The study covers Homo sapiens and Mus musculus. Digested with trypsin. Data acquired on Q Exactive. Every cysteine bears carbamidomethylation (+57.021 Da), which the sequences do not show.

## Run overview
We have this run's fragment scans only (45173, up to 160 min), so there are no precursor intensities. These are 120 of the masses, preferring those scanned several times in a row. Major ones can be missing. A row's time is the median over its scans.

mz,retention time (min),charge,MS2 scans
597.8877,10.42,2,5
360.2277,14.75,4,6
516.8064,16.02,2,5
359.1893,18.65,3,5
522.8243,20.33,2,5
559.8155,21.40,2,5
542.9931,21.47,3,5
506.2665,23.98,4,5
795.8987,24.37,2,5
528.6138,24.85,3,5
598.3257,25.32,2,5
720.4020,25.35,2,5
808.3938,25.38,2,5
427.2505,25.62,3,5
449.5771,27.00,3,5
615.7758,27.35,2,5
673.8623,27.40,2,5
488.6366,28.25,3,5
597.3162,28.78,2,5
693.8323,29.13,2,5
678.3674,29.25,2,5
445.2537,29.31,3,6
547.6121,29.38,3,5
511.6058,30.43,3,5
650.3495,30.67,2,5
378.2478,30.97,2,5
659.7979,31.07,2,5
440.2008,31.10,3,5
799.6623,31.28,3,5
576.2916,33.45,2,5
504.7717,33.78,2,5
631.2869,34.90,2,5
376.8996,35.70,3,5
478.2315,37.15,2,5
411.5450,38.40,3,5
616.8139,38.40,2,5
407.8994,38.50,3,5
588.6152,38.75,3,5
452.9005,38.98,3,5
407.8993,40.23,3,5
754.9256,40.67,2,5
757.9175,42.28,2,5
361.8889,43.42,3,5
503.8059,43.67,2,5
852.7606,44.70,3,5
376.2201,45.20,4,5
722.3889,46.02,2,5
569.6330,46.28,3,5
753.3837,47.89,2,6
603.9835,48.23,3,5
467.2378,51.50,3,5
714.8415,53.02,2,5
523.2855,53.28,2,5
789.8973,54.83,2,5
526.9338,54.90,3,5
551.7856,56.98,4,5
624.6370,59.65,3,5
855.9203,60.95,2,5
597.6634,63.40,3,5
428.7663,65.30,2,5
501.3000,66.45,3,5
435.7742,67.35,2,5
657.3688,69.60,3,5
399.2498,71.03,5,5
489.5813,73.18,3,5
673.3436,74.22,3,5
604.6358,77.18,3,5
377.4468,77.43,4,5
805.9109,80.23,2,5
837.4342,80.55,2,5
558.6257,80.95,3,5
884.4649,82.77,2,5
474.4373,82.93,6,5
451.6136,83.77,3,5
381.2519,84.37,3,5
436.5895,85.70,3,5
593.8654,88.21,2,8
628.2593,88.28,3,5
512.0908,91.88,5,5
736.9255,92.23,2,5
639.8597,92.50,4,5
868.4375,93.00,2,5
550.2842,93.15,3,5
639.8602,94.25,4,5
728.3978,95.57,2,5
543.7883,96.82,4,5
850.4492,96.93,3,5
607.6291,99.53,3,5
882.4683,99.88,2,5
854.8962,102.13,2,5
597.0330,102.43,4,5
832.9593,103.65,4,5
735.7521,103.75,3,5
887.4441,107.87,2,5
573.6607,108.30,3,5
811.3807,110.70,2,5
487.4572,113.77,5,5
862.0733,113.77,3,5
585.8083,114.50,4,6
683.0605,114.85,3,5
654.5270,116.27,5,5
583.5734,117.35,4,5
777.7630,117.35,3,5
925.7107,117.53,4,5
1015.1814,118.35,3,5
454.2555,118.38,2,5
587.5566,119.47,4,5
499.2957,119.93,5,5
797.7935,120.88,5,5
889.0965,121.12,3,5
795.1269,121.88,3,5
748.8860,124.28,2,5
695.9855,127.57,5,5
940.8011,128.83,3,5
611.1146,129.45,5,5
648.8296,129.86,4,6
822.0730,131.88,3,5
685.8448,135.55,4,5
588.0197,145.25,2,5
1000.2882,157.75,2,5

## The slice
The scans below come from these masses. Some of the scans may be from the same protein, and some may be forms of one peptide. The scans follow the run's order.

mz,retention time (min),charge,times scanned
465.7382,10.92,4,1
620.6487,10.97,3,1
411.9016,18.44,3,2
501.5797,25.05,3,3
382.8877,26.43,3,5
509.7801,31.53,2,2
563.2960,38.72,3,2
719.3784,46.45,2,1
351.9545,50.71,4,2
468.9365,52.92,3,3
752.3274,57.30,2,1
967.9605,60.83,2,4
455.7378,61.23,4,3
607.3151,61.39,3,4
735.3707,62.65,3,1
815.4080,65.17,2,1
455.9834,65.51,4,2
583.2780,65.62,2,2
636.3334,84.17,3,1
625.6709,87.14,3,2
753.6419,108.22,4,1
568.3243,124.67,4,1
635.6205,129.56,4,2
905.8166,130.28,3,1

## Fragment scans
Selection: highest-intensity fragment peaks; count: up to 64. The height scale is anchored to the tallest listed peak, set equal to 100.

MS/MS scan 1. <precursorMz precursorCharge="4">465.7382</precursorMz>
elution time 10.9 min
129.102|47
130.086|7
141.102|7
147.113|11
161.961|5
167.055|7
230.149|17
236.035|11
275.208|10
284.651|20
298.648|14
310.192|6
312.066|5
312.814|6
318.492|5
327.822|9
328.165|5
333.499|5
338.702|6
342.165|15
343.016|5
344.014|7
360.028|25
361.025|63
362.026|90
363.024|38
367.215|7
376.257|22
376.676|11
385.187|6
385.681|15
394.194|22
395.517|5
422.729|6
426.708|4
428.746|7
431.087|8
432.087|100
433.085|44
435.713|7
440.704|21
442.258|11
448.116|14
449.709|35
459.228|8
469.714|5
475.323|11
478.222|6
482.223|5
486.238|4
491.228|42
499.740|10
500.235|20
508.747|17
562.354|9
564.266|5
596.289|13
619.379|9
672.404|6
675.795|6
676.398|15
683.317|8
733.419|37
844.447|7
Best match: GRASSHSSQTQGGGSVTKK
Est. probability: 0.99
From: Prelamin-A/C (LMNA, P02545)
Ions assigned: y1-H2O (129.102) | y1-NH3 (130.086) | y1 (147.113) | y2 (275.208) | b6++ (298.648) | y6++ (310.192) | y7++ (338.702) | b7++ (342.165) | y8++ (367.215) | y3 (376.257) | b8-H2O++ (376.676) | b8++ (385.681) | b12+++ (395.517) | y9-NH3++ (422.729) | b9-H2O++ (440.704) | b9++ (449.709) | b5 (459.228) | y4 (475.323) | b10-H2O++ (491.228) | b10++ (500.235) | y5 (562.354) | b11++ (564.266) | b6 (596.289) | y6 (619.379) | y7 (676.398) | b7 (683.317) | y8 (733.419) | y9-NH3 (844.447)

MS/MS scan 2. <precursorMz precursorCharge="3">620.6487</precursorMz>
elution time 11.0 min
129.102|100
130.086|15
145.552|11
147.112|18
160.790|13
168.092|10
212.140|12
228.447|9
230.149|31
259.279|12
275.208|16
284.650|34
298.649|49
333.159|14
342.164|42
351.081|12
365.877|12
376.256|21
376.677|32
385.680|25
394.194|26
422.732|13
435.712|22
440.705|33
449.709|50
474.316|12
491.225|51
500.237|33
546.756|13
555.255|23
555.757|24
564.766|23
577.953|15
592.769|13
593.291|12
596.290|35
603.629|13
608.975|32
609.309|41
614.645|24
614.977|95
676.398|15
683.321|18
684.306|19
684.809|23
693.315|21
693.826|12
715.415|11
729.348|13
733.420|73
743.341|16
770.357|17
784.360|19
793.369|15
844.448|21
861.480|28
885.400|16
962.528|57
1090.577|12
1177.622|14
Same neutral mass as scan 1, at another charge and at about the same time. Shared peaks include that scan's b8++, b9++, b10++, y1, y2, y3, y7 and y8.
Best match: GRASSHSSQTQGGGSVTKK
Est. probability: 0.99
From: Prelamin-A/C (LMNA, P02545)
Ions assigned: y1-H2O (129.102) | y1-NH3 (130.086) | y1 (147.112) | int TK-H2O (212.140) | int TK (230.149) | y2 (275.208) | b6++ (298.649) | b7-H2O++ (333.159) | b7++ (342.164) | y3 (376.256) | b8-H2O++ (376.677) | b8++ (385.680) | y9-NH3++ (422.732) | b9-H2O++ (440.705) | b9++ (449.709) | b10-H2O++ (491.225) | b10++ (500.237) | b11-H2O++ (555.255) | b11-H2O++ 13C (555.757) | b12++ (592.769) | b6 (596.290) | prec-H2O+++ (614.645) | prec-NH3+++ (614.977) | y7 (676.398) | b7 (683.321) | b15-H2O++ (684.306) | b15-H2O++ 13C (684.809) | b15++ (693.315) | y8-H2O (715.415) | y8 (733.420) | b8 (770.357) | b17-H2O++ (784.360) | b17++ (793.369) | y9-NH3 (844.448) | y9 (861.480) | y10 (962.528) | y11 (1090.577) | y12 (1177.622)

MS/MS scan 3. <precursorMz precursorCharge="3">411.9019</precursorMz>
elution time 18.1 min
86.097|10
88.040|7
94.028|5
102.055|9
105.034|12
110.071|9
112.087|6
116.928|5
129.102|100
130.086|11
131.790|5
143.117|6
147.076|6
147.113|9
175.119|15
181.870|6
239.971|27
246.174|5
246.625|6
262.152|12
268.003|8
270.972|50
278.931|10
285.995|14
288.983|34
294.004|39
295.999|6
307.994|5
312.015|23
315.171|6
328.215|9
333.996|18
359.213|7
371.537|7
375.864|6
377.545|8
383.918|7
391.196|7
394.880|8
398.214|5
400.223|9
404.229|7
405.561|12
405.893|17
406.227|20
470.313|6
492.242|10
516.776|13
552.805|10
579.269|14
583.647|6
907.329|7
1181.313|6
Best match: KRKLESTESR
Est. probability: 0.99
From: Prelamin-A/C (LMNA, P02545)
Ions assigned: imm L/I (86.097) | imm E (102.055) | imm R-NH3 (112.087) | y1 (175.119) | y4++ (246.625) | y2 (262.152) | b5++ (328.215) | y3 (391.196) | prec-H2O+++ (405.893) | prec-NH3+++ (406.227) | y4 (492.242) | y5 (579.269)

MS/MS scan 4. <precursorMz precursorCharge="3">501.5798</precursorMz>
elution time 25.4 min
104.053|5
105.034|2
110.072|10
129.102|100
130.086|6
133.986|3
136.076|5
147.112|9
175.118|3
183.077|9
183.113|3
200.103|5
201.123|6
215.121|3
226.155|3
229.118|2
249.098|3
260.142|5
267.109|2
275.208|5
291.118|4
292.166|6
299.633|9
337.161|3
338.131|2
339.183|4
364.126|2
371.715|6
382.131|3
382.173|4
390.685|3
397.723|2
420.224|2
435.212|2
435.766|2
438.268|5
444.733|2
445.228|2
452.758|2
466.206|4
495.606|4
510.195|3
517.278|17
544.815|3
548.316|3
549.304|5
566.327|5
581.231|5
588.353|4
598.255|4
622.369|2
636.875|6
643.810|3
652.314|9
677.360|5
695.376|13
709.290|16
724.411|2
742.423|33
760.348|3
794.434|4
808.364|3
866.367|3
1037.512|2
Best match: AQHEDQVEQYKK
Est. probability: 0.99
From: Prelamin-A/C (LMNA, P02545)
Ions assigned: imm H (110.072) | y1-H2O (129.102) | y1-NH3 (130.086) | imm Y (136.076) | y1 (147.112) | b2-NH3 (183.077) | b2 (200.103) | y2 (275.208) | b5++ (291.118) | b3 (337.161) | y5-H2O++ (339.183) | y6++ (397.723) | int QYK (420.224) | y10+++ (435.212) | y3 (438.268) | b4 (466.206) | int QHED (510.195) | y4-H2O (548.316) | y4-NH3 (549.304) | y4 (566.327) | b5 (581.231) | y10-NH3++ (643.810) | y10++ (652.314) | y5-H2O (677.360) | y5 (695.376) | b6 (709.290) | y6 (794.434) | b7 (808.364) | y8 (1037.512)

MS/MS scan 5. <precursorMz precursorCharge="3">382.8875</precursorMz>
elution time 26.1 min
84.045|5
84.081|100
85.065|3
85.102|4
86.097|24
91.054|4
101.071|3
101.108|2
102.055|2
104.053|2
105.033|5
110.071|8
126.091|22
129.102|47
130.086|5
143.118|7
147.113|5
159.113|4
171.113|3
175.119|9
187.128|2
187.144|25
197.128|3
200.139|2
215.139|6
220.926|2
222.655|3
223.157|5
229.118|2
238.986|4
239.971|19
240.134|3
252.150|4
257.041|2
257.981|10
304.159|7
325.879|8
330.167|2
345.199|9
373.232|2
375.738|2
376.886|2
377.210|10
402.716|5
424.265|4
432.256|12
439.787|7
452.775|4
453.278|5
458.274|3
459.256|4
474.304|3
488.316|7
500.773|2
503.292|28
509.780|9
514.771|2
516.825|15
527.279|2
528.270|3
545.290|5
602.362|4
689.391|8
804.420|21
Best match: KTLDSVAKER
Est. probability: 0.99
From: Prelamin-A/C (LMNA, P02545)
Ions assigned: imm E-H2O (84.045) | imm K-NH3 (84.081) | imm L/I (86.097) | a1 (101.108) | imm E (102.055) | y1 (175.119) | y4++ (252.150) | y2 (304.159) | int TLD (330.167) | y6++ (345.199) | prec-H2O+++ (376.886) | prec-NH3+++ (377.210) | y7++ (402.716) | y3 (432.256) | y8++ (459.256) | y9-H2O++ (500.773) | y4 (503.292) | y9++ (509.780) | b5-H2O (527.279) | b5-NH3 (528.270) | b5 (545.290) | y5 (602.362) | y6 (689.391) | y7 (804.420)

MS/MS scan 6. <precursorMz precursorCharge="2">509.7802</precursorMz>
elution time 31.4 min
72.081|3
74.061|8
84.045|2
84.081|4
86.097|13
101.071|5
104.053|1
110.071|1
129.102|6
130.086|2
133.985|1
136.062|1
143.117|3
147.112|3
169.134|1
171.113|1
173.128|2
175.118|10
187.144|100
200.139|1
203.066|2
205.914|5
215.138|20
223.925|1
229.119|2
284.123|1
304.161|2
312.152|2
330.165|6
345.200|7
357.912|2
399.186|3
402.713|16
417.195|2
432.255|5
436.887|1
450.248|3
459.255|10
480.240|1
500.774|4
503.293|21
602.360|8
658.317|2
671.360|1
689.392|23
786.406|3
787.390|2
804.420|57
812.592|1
Against scan 5, the neutral mass is about 128.09 Da lighter. Shared peaks include that scan's y3, y4, y5, y6, y6++, y7, y7++ and y8++. Moved by the same mass: that scan's b5 to 417.195 (b4 here).
Best match: TLDSVAKER
Est. probability: 0.99
From: Prelamin-A/C (LMNA, P02545)
Ions assigned: imm V (72.081) | a1 (74.061) | imm E-H2O (84.045) | imm K-NH3 (84.081) | imm L/I (86.097) | int VA-CO (143.117) | int VA (171.113) | y1 (175.118) | a2 (187.144) | int AK (200.139) | int DS (203.066) | b2 (215.138) | int LD (229.119) | y2 (304.161) | b3-H2O (312.152) | b3 (330.165) | y6++ (345.200) | b4-H2O (399.186) | y7++ (402.713) | b4 (417.195) | y3 (432.255) | y8-H2O++ (450.248) | y8++ (459.255) | prec-H2O++ (500.774) | y4 (503.293) | y5 (602.360) | y6 (689.392) | y7-H2O (786.406) | y7-NH3 (787.390) | y7 (804.420)

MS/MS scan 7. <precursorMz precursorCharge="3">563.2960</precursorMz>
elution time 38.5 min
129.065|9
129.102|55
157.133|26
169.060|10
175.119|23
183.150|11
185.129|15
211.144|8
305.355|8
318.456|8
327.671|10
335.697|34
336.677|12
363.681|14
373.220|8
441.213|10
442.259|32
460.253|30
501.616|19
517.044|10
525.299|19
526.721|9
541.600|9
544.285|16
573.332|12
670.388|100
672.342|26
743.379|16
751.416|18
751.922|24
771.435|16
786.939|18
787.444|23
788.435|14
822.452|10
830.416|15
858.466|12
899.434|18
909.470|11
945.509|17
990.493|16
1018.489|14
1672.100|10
Best match: ATRSGAQASSTPLSPTR
Est. probability: 0.99
From: Prelamin-A/C (LMNA, P02545)
Ions assigned: int GA (129.065) | y1 (175.119) | int PL-CO (183.150) | int PL (211.144) | b7-H2O++ (327.671) | y6++ (335.697) | b7++ (336.677) | b8-NH3++ (363.681) | y3 (373.220) | y4 (460.253) | b6 (544.285) | y5 (573.332) | y6 (670.388) | b7 (672.342) | b8 (743.379) | y7 (771.435) | b9 (830.416) | y8 (858.466) | b10-H2O (899.434) | a11 (990.493) | b11 (1018.489)

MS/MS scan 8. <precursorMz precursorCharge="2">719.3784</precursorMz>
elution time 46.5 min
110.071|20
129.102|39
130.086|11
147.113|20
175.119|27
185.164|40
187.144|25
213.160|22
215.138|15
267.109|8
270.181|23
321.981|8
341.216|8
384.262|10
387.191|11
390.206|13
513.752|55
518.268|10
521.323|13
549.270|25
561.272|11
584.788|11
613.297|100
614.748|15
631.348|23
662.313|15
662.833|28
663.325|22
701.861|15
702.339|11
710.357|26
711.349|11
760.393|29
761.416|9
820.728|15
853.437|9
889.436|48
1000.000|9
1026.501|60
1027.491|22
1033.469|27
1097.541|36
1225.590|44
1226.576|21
Best match: LVGAAHEELQQSR
Est. probability: 0.99
From: Prelamin-A/C (LMNA, P02545)
Ions assigned: imm H (110.071) | y1 (175.119) | a2 (185.164) | b2 (213.160) | int HE (267.109) | b3 (270.181) | b4 (341.216) | y3 (390.206) | y8++ (513.752) | y4 (518.268) | y9++ (549.270) | y10++ (584.788) | y11++ (613.297) | y5 (631.348) | y12++ (662.833) | y6 (760.393) | y7 (889.436) | y8 (1026.501) | y9 (1097.541) | y11 (1225.590)

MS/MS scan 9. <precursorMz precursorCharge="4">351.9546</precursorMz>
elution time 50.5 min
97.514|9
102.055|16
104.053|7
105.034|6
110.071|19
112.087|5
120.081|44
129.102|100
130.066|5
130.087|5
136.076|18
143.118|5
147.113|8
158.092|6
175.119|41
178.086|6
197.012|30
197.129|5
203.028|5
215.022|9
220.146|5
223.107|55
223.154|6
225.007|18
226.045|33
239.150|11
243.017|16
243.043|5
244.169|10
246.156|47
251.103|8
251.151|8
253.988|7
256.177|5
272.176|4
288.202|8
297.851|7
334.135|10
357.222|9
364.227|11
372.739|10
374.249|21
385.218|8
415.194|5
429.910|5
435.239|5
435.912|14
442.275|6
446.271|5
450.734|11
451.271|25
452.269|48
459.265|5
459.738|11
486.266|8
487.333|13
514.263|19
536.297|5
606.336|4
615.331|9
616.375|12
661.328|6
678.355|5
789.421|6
Best match: VREEFKELKAR
Est. probability: 0.99
From: Prelamin-A/C (LMNA, P02545)
Ions assigned: imm E (102.055) | imm R-NH3 (112.087) | b2-NH3++ (120.081) | y1-NH3 (158.092) | y1 (175.119) | b2-NH3 (239.150) | y4++ (244.169) | y2 (246.156) | b2 (256.177) | y7+++ (297.851) | a3 (357.222) | y6-NH3++ (364.227) | y6++ (372.739) | y3 (374.249) | b3 (385.218) | int REE (415.194) | y10+++ (435.912) | y7++ (446.271) | b7-H2O++ (450.734) | b7++ (459.738) | a4 (486.266) | y4 (487.333) | b4 (514.263) | y5 (616.375) | b5 (661.328) | b6 (789.421)

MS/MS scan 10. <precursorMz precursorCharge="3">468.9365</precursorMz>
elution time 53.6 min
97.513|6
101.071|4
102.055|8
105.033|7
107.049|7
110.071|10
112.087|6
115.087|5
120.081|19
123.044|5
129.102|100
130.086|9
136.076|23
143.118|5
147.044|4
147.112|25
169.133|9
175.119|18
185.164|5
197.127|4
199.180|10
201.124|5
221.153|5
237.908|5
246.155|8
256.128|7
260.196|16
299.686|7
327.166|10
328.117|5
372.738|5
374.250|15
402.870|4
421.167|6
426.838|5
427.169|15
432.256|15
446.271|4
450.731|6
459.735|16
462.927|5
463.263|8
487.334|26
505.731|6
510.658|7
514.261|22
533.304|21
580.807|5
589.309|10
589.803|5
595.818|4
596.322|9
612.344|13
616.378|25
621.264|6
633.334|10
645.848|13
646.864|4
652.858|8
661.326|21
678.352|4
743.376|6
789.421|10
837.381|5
The same neutral mass as scan 9, at another charge, but 3 min later. Shared peaks include that scan's b7++, y1, y2, y3, y4, y5, y6++ and y7++.
Best match: VREEFKELKAR
Est. probability: 0.99
From: Prelamin-A/C (LMNA, P02545)
Ions assigned: imm E (102.055) | imm R-NH3 (112.087) | b2-NH3++ (120.081) | y1 (175.119) | y2 (246.155) | y5-H2O++ (299.686) | y6++ (372.738) | y3 (374.250) | y7++ (446.271) | b7-H2O++ (450.731) | b7++ (459.735) | prec-H2O+++ (462.927) | prec-NH3+++ (463.263) | y4 (487.334) | b4 (514.261) | y5 (616.378) | a5 (633.334) | b5 (661.326) | b6 (789.421)

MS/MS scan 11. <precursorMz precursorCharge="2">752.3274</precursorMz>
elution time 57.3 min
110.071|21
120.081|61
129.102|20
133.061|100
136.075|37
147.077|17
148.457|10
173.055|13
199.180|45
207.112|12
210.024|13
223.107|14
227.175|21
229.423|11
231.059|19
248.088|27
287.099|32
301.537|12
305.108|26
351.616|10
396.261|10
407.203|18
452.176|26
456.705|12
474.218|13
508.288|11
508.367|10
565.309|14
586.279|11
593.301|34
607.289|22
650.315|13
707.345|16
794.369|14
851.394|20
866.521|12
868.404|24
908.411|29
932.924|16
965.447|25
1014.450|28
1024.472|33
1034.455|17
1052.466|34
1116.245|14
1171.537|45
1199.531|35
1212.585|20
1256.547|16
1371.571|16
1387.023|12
Best match: SYRSVGGSGGGSFGDN
Est. probability: 0.99
From: Prelamin-A/C (LMNA, P02545)
Ions assigned: imm F (120.081) | y1 (133.061) | imm Y (136.075) | int GD (173.055) | a2 (223.107) | y2-NH3 (231.059) | y2 (248.088) | y3-H2O (287.099) | y3 (305.108) | b3 (407.203) | y4 (452.176) | b11-H2O++ (474.218) | a5 (565.309) | b5 (593.301) | b6 (650.315) | b7 (707.345) | b8 (794.369) | b9 (851.394) | b10 (908.411) | b11 (965.447) | a12 (1024.472) | b12-H2O (1034.455) | b12 (1052.466) | a13 (1171.537) | b13 (1199.531) | b14 (1256.547) | b15 (1371.571)

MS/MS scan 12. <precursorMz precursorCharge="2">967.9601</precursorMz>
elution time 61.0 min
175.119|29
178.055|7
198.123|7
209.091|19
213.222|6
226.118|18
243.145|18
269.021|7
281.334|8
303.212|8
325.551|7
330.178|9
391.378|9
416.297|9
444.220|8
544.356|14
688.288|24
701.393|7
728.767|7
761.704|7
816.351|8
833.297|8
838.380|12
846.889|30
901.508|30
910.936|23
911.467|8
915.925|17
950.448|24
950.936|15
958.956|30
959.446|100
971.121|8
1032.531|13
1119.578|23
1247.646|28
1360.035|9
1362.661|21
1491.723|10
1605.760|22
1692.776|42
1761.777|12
Best match: NKSNEDQSMGNWQIKR
Est. probability: 0.99
From: Prelamin-A/C (LMNA, P02545)
Ions assigned: y1 (175.119) | b2-NH3 (226.118) | b2 (243.145) | y2 (303.212) | b3 (330.178) | y3 (416.297) | b4 (444.220) | y4 (544.356) | b6 (688.288) | b7 (816.351) | y14-NH3++ (838.380) | y14++ (846.889) | y7 (901.508) | y15++ (910.936) | prec-H2O++ (958.956) | prec-NH3++ (959.446) | y8 (1032.531) | y9 (1119.578) | y10 (1247.646) | y11 (1362.661) | y12 (1491.723) | y13 (1605.760) | y14 (1692.776)

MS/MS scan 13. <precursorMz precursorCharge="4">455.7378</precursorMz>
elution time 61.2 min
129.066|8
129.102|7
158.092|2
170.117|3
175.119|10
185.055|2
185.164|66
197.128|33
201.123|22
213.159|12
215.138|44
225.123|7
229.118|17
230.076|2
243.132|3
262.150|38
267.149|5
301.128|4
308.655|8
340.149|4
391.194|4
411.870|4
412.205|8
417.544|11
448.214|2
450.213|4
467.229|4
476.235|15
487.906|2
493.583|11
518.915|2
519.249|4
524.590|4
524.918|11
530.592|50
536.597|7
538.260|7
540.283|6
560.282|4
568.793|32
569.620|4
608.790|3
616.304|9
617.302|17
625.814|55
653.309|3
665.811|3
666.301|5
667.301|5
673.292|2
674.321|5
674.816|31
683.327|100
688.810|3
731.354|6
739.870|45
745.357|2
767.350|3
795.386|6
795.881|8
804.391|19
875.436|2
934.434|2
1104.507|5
Best match: LVEIDNGKQREFESR
Est. probability: 0.99
From: Prelamin-A/C (LMNA, P02545)
Ions assigned: y1-NH3 (158.092) | y1 (175.119) | a2 (185.164) | int VE-CO (201.123) | b2 (213.159) | int EI-CO (215.138) | int EI-H2O (225.123) | int VE (229.118) | int DN (230.076) | int EI (243.132) | y2 (262.150) | y3 (391.194) | y6++ (412.205) | y10+++ (417.544) | y7-H2O++ (467.229) | y7++ (476.235) | y12+++ (493.583) | y13+++ (536.597) | y4 (538.260) | y8++ (540.283) | y9-NH3++ (560.282) | y9++ (568.793) | y14+++ (569.620) | y10-NH3++ (617.302) | y10++ (625.814) | y5 (667.301) | y11-H2O++ (674.321) | y11-NH3++ (674.816) | y11++ (683.327) | y12-NH3++ (731.354) | y12++ (739.870) | y13-H2O++ (795.386) | y13-NH3++ (795.881) | y13++ (804.391) | y7-NH3 (934.434)

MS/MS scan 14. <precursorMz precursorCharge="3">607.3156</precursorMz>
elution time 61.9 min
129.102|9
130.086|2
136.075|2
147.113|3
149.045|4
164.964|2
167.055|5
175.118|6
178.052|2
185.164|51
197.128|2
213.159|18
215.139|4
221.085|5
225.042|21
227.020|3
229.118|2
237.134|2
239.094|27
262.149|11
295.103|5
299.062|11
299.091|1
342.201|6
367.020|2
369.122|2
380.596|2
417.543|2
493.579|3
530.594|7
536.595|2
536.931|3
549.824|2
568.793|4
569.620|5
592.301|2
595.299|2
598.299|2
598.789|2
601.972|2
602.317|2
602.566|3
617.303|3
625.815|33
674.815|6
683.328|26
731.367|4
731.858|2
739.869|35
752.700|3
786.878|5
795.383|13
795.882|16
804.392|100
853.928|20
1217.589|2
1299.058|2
Same neutral mass as scan 13, at another charge. The peaks in common include that scan's y9++, y10++, y11++, y12++, y12+++, y13++, y13+++ and y14+++.
Best match: LVEIDNGKQREFESR
Est. probability: 0.99
From: Prelamin-A/C (LMNA, P02545)
Ions assigned: y1 (175.118) | a2 (185.164) | b2 (213.159) | int VE (229.118) | y2 (262.149) | b3 (342.201) | y12+++ (493.579) | y13+++ (536.595) | y13+++ 13C (536.931) | y9++ (568.793) | y14+++ (569.620) | y10-NH3++ (617.303) | y10++ (625.815) | y11-NH3++ (674.815) | y11++ (683.328) | y12++ (739.869) | y13-H2O++ (795.383) | y13-NH3++ (795.882) | y13++ (804.392) | y14++ (853.928)

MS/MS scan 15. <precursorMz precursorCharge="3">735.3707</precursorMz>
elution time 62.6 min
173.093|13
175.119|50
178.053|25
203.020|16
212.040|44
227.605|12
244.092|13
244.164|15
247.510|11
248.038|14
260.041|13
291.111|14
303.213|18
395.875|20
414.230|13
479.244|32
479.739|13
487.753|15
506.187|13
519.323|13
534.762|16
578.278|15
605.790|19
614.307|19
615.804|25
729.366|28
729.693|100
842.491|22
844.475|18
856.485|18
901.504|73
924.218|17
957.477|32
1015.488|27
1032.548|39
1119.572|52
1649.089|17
Compared with scan 12, this peptide measures about 269.18 Da heavier. The peaks in common include scan 12's y1, y2, y7, y8 and y9. Shifted by that mass: that scan's b6 to 957.477 (b8 here).
Best match: LRNKSNEDQSMGNWQIKR
Est. probability: 0.90
From: Prelamin-A/C (LMNA, P02545)
Ions assigned: y1 (175.119) | int NE (244.092) | y2 (303.213) | y6-NH3++ (414.230) | b8++ (479.244) | b9-NH3++ (534.762) | b10-NH3++ (578.278) | y10-NH3++ (615.804) | prec-H2O+++ (729.366) | prec-NH3+++ (729.693) | y6 (844.475) | y7 (901.504) | b8 (957.477) | b17++ (1015.488) | y8 (1032.548) | y9 (1119.572)

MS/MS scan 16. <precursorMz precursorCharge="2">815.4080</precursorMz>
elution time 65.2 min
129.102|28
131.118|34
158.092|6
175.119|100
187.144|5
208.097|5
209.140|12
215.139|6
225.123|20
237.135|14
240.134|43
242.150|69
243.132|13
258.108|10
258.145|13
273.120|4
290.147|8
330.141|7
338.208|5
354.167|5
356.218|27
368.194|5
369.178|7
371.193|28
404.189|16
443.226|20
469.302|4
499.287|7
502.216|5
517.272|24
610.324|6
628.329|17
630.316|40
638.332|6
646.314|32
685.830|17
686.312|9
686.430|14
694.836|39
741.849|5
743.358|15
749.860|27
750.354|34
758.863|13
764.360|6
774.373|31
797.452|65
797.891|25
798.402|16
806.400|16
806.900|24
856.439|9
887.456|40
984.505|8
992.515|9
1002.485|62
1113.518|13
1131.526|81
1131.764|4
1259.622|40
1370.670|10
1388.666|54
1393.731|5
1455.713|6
Best match: LQEKEDLQELNDR
Est. probability: 0.99
From: Prelamin-A/C (LMNA, P02545)
Ions assigned: y1-NH3 (158.092) | y1 (175.119) | int EL-CO (215.139) | b2-NH3 (225.123) | int EK-H2O (240.134) | b2 (242.150) | int EL (243.132) | int QE (258.108) | int EK (258.145) | y2-NH3 (273.120) | y2 (290.147) | b3-NH3 (354.167) | b3 (371.193) | y3 (404.189) | b4 (499.287) | int EKED (502.216) | y4 (517.272) | b5-H2O (610.324) | b5 (628.329) | y10++ (630.316) | y5 (646.314) | y11-H2O++ (685.830) | y11++ (694.836) | b6 (743.358) | y12-H2O++ (749.860) | y12-NH3++ (750.354) | y12++ (758.863) | y6 (774.373) | prec-H2O++ (806.400) | prec-NH3++ (806.900) | b7 (856.439) | y7 (887.456) | b8 (984.505) | y8 (1002.485) | y9-H2O (1113.518) | y9 (1131.526) | y10 (1259.622) | y11 (1388.666)

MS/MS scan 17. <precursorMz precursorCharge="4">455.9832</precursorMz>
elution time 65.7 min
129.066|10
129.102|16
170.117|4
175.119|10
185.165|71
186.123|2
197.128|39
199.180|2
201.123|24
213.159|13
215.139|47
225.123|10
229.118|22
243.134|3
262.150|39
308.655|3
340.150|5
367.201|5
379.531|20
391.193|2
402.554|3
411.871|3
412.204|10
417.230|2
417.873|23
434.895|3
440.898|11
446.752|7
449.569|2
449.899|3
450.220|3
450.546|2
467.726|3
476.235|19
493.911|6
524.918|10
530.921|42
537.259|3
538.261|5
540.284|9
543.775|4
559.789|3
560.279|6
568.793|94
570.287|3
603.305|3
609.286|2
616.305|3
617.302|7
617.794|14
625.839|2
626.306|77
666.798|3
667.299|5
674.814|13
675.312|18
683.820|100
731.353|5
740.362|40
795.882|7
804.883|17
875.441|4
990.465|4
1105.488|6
Against scan 14, this peptide measures about 0.98 Da heavier. Recurring here: scan 14's b2, y1, y2 and y9++. Moved by the same mass, divided by the ion's charge: that scan's y10++ to 626.306, y11++ to 683.820, y12++ to 740.362, y12+++ to 493.911, y13++ to 804.883.
Best match: LVEIDN[Deamidated]GKQREFESR
Est. probability: 0.99
From: Prelamin-A/C (LMNA, P02545)
Ions assigned: y1 (175.119) | a2 (185.165) | int GK (186.123) | int VE-CO (201.123) | b2 (213.159) | int EI-CO (215.139) | int EI-H2O (225.123) | int VE (229.118) | int EI (243.134) | y2 (262.150) | y9+++ (379.531) | y3 (391.193) | y6++ (412.204) | y10+++ (417.873) | y7-NH3++ (467.726) | y7++ (476.235) | y12+++ (493.911) | y4 (538.261) | y8++ (540.284) | y9-H2O++ (559.789) | y9-NH3++ (560.279) | y9++ (568.793) | y10-H2O++ (617.302) | y10-NH3++ (617.794) | y10++ (626.306) | y5 (667.299) | y11-H2O++ (674.814) | y11-NH3++ (675.312) | y11++ (683.820) | y12-H2O++ (731.353) | y12++ (740.362) | y13-H2O++ (795.882) | y13++ (804.883)

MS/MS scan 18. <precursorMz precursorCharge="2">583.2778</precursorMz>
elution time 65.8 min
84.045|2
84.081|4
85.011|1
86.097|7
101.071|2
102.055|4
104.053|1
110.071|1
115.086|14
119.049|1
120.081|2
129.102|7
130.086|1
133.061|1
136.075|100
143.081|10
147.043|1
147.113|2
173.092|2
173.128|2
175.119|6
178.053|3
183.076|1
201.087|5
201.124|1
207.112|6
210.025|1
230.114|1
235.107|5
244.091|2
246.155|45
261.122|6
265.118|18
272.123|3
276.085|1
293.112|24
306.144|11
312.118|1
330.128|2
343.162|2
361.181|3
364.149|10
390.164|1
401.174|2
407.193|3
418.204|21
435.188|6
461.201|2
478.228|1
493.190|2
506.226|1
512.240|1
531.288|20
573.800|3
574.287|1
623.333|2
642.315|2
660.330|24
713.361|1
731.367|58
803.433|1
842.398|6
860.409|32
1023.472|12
Best match: AAYEAELGDAR
Est. probability: 0.99
From: Prelamin-A/C (LMNA, P02545)
Ions assigned: imm E-H2O (84.045) | imm L/I (86.097) | imm E (102.055) | a2 (115.086) | imm Y (136.075) | b2 (143.081) | int EA-CO (173.092) | y1 (175.119) | int EA-H2O (183.076) | int EA (201.087) | int AY-CO (207.112) | int AY (235.107) | int GDA (244.091) | y2 (246.155) | int YE-CO (265.118) | int YE (293.112) | b3 (306.144) | int EAE-H2O (312.118) | int EAE (330.128) | y3 (361.181) | int AYE (364.149) | y4-NH3 (401.174) | a4 (407.193) | y4 (418.204) | b4 (435.188) | a5 (478.228) | int YEAE (493.190) | b5 (506.226) | y9++ (512.240) | y5 (531.288) | y6-H2O (642.315) | y6 (660.330) | y7-H2O (713.361) | y7 (731.367) | y8-H2O (842.398) | y8 (860.409) | y9 (1023.472)

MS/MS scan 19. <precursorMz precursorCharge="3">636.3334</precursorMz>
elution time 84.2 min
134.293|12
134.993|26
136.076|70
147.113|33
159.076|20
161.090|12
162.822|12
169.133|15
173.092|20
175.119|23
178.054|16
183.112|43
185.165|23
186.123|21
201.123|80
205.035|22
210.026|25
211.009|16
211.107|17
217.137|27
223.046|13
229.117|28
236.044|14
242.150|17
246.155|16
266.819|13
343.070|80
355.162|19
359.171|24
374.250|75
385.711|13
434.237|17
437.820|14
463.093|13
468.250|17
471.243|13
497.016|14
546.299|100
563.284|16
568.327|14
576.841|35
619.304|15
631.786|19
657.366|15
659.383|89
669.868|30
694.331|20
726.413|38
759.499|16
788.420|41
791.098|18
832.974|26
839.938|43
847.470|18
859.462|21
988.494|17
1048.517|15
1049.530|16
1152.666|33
Best match: EVSGIKAAYEAELGDARK
Est. probability: 0.90
From: Prelamin-A/C (LMNA, P02545)
Ions assigned: imm Y (136.076) | y1 (147.113) | a2 (201.123) | b2-H2O (211.107) | b2 (229.117) | b4-H2O (355.162) | y3 (374.250) | y7-H2O++ (385.711) | int KAAY (434.237) | b5-H2O (468.250) | y5 (546.299) | y6 (659.383) | y7 (788.420) | y16++ (839.938) | y8 (859.462) | y9 (988.494) | b10 (1048.517) | b10 13C (1049.530)

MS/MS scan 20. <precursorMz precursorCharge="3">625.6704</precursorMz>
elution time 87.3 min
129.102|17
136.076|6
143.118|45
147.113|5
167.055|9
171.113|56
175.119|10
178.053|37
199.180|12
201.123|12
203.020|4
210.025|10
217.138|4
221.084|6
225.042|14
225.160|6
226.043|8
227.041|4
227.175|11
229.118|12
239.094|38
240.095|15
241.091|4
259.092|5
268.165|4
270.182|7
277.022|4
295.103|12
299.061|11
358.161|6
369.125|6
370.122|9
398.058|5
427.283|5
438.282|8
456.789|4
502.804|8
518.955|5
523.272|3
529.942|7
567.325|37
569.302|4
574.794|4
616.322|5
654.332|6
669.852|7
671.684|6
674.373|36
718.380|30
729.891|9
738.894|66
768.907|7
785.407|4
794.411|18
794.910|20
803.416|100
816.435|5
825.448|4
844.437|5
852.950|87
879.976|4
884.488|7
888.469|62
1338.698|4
Best match: VAVEEVDEEGKFVRLR
Est. probability: 0.99
From: Prelamin-A/C (LMNA, P02545)
Ions assigned: a2 (143.118) | b2 (171.113) | y1 (175.119) | int VE-CO (201.123) | int VE (229.118) | int EE (259.092) | b3 (270.182) | int VEE (358.161) | y7++ (438.282) | y8++ (502.804) | y9++ (567.325) | y10-NH3++ (616.322) | y11++ (674.373) | y12-H2O++ (729.891) | y12++ (738.894) | b14-H2O++ (785.407) | b14++ (794.411) | y13-NH3++ (794.910) | y13++ (803.416) | y14-NH3++ (844.437) | y14++ (852.950) | y15++ (888.469)

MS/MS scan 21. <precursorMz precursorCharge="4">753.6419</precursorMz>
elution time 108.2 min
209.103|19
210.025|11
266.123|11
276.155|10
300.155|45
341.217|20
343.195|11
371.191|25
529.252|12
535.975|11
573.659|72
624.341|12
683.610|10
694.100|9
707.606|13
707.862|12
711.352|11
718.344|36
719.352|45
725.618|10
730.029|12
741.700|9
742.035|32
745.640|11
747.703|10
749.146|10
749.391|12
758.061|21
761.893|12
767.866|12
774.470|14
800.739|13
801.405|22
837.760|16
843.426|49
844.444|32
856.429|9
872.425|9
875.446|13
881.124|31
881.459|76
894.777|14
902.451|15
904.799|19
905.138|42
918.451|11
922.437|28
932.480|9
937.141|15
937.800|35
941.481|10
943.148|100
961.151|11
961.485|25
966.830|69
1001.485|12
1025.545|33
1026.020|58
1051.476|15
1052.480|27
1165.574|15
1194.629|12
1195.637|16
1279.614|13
Best match: LADALQELRAQHEDQVEQYKKELEK
Est. probability: 0.90
From: Prelamin-A/C (LMNA, P02545)
Ions assigned: y2 (276.155) | b3 (300.155) | a4 (343.195) | b4 (371.191) | y23++++ (707.606) | y23++++ 13C (707.862) | prec-NH3++++ (749.391) | y6 (774.470) | y19+++ (800.739) | y20+++ (843.426) | y21+++ (881.124) | y21+++ 13C (881.459) | y22+++ (904.799) | y22+++ 13C (905.138) | y23+++ (943.148) | y24+++ (966.830) | y16++ (1001.485) | y9 (1194.629) | y9 13C (1195.637)

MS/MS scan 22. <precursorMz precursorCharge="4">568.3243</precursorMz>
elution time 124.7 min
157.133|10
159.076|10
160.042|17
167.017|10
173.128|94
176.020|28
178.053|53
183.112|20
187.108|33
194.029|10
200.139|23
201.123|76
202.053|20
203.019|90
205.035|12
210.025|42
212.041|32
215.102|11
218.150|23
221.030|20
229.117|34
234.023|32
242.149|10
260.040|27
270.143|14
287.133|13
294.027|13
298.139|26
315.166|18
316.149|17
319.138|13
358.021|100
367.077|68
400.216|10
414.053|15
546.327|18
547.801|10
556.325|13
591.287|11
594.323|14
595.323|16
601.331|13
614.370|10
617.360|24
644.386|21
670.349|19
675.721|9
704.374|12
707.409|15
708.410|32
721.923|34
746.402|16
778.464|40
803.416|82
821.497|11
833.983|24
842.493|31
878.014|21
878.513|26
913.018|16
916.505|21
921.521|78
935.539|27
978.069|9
Best match: IDSLSAQLSQLQKQLAAKEAK
Est. probability: 0.99
From: Prelamin-A/C (LMNA, P02545)
Ions assigned: y2-H2O (200.139) | a2 (201.123) | y2 (218.150) | b2 (229.117) | int SAQ (287.133) | b3-H2O (298.139) | b3 (316.149) | int LSAQ (400.216) | y5 (546.327) | y11++ (614.370) | y6 (617.360) | y13++ (721.923) | y14++ (778.464) | y15-NH3++ (833.983) | y15++ (842.493) | y16++ (878.014) | y16++ 13C (878.513) | y17-NH3++ (913.018) | y17++ (921.521) | y18++ (978.069)

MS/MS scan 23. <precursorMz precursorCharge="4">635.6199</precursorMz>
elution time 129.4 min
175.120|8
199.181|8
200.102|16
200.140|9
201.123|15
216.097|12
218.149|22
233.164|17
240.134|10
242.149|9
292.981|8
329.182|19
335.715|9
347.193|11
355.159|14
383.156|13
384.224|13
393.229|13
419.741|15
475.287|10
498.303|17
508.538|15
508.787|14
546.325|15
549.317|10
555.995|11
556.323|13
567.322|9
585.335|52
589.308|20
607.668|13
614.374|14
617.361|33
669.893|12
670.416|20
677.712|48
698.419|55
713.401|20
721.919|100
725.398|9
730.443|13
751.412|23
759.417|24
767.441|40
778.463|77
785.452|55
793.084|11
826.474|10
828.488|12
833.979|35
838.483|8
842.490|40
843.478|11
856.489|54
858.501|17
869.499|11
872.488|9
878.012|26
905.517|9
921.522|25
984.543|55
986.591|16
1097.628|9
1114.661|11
Relative to scan 22, the neutral mass is about 269.18 Da heavier. The peaks in common include that scan's y5, y6, y11++, y13++, y14++, y15++, y16++ and y17++. Moved by the same mass: scan 22's b2 to 498.303 (b4 here), b3 to 585.335 (b5 here).
Best match: IRIDSLSAQLSQLQKQLAAKEAK
Est. probability: 0.99
From: Prelamin-A/C (LMNA, P02545)
Ions assigned: int AQ (200.102) | y2-H2O (200.140) | y2-NH3 (201.123) | int SQ (216.097) | y2 (218.149) | int QL (242.149) | y3-H2O (329.182) | y3 (347.193) | b7-H2O++ (384.224) | b7++ (393.229) | b8-H2O++ (419.741) | y4 (475.287) | b4 (498.303) | y5 (546.325) | b10++ (549.317) | b5-H2O (567.322) | b5 (585.335) | y11++ (614.374) | y6 (617.361) | y12-NH3++ (669.893) | b6 (698.419) | b13++ (713.401) | y13++ (721.919) | y7 (730.443) | b7-H2O (767.441) | y14++ (778.463) | b7 (785.452) | a8 (828.488) | y15-NH3++ (833.979) | b8-H2O (838.483) | y15++ (842.490) | b8 (856.489) | y8 (858.501) | y16-NH3++ (869.499) | y16++ (878.012) | b16++ (905.517) | y17++ (921.522) | b9 (984.543) | y9 (986.591) | b10 (1097.628) | y10 (1114.661)

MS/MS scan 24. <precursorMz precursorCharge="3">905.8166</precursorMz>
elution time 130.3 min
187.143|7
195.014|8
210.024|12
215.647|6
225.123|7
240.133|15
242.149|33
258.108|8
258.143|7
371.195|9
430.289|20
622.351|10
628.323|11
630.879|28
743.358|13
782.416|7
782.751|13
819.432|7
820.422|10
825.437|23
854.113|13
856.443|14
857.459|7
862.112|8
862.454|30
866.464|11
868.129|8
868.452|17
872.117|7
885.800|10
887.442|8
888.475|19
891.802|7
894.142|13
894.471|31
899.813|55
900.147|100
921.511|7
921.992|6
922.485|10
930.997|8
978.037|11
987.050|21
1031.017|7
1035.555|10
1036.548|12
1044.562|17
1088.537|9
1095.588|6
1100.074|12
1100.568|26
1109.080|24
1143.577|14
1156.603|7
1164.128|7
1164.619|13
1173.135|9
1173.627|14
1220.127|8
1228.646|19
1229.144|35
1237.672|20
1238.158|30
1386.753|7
Relative to scan 16, this peptide measures about 1085.63 Da heavier. Recurring here: scan 16's b2, b3, b5, b6 and b7. Shifted by that mass, divided by the ion's charge: that scan's y10++ to 1173.135 (y19++ here), y11++ to 1237.672 (y20++ here).
Best match: LQEKEDLQELNDRLAVYIDRVR
Est. probability: 0.90
From: Prelamin-A/C (LMNA, P02545)
Ions assigned: y3++ (215.647) | b2-NH3 (225.123) | int EK-H2O (240.133) | b2 (242.149) | int QE (258.108) | int EK (258.143) | b3 (371.195) | y3 (430.289) | b5 (628.323) | y10++ (630.879) | b6 (743.358) | y20+++ (825.437) | b7 (856.443) | y14-H2O++ (857.459) | y14++ (866.464) | y21+++ (868.129) | prec-H2O+++ (899.813) | prec-NH3+++ (900.147) | y15-H2O++ (921.511) | y15-NH3++ (921.992) | y15-NH3++ 13C (922.485) | y16-H2O++ (978.037) | y16++ (987.050) | y17-H2O++ (1035.555) | y17++ (1044.562) | y18-H2O++ (1100.074) | y18-NH3++ (1100.568) | y18++ (1109.080) | b19++ (1143.577) | y19-H2O++ (1164.128) | y19-NH3++ (1164.619) | y19++ (1173.135) | y19++ 13C (1173.627) | y20-H2O++ (1228.646) | y20-NH3++ (1229.144) | y20++ (1237.672)

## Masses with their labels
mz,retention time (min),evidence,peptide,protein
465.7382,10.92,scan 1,GRASSHSSQTQGGGSVTKK,LMNA
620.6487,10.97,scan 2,GRASSHSSQTQGGGSVTKK,LMNA
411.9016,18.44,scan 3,KRKLESTESR,LMNA
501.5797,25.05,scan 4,AQHEDQVEQYKK,LMNA
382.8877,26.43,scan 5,KTLDSVAKER,LMNA
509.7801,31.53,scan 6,TLDSVAKER,LMNA
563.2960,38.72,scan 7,ATRSGAQASSTPLSPTR,LMNA
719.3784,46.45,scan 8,LVGAAHEELQQSR,LMNA
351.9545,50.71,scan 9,VREEFKELKAR,LMNA
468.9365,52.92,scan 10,VREEFKELKAR,LMNA
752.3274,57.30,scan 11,SYRSVGGSGGGSFGDN,LMNA
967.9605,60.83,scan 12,NKSNEDQSMGNWQIKR,LMNA
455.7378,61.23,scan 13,LVEIDNGKQREFESR,LMNA
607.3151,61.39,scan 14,LVEIDNGKQREFESR,LMNA
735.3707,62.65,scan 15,LRNKSNEDQSMGNWQIKR,LMNA
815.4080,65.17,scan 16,LQEKEDLQELNDR,LMNA
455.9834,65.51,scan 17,LVEIDN[Deamidated]GKQREFESR,LMNA
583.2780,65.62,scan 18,AAYEAELGDAR,LMNA
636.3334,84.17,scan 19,EVSGIKAAYEAELGDARK,LMNA
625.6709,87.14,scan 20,VAVEEVDEEGKFVRLR,LMNA
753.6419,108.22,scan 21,LADALQELRAQHEDQVEQYKKELEK,LMNA
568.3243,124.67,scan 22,IDSLSAQLSQLQKQLAAKEAK,LMNA
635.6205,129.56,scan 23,IRIDSLSAQLSQLQKQLAAKEAK,LMNA
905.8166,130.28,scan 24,LQEKEDLQELNDRLAVYIDRVR,LMNA

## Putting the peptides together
- Scans 1, 2, 3, 4, 5, 6, 7, 8, 9, 10, 11, 12, 13, 14, 15, 16, 17, 18, 19, 20, 21, 22, 23 and 24: 20 peptides of Prelamin-A/C (LMNA, P02545). These scans cover residues 9-25, 29-50, 73-99, 109-119, 226-265, 284-319, 400-427, 440-471 and 625-640 of its 664 residues.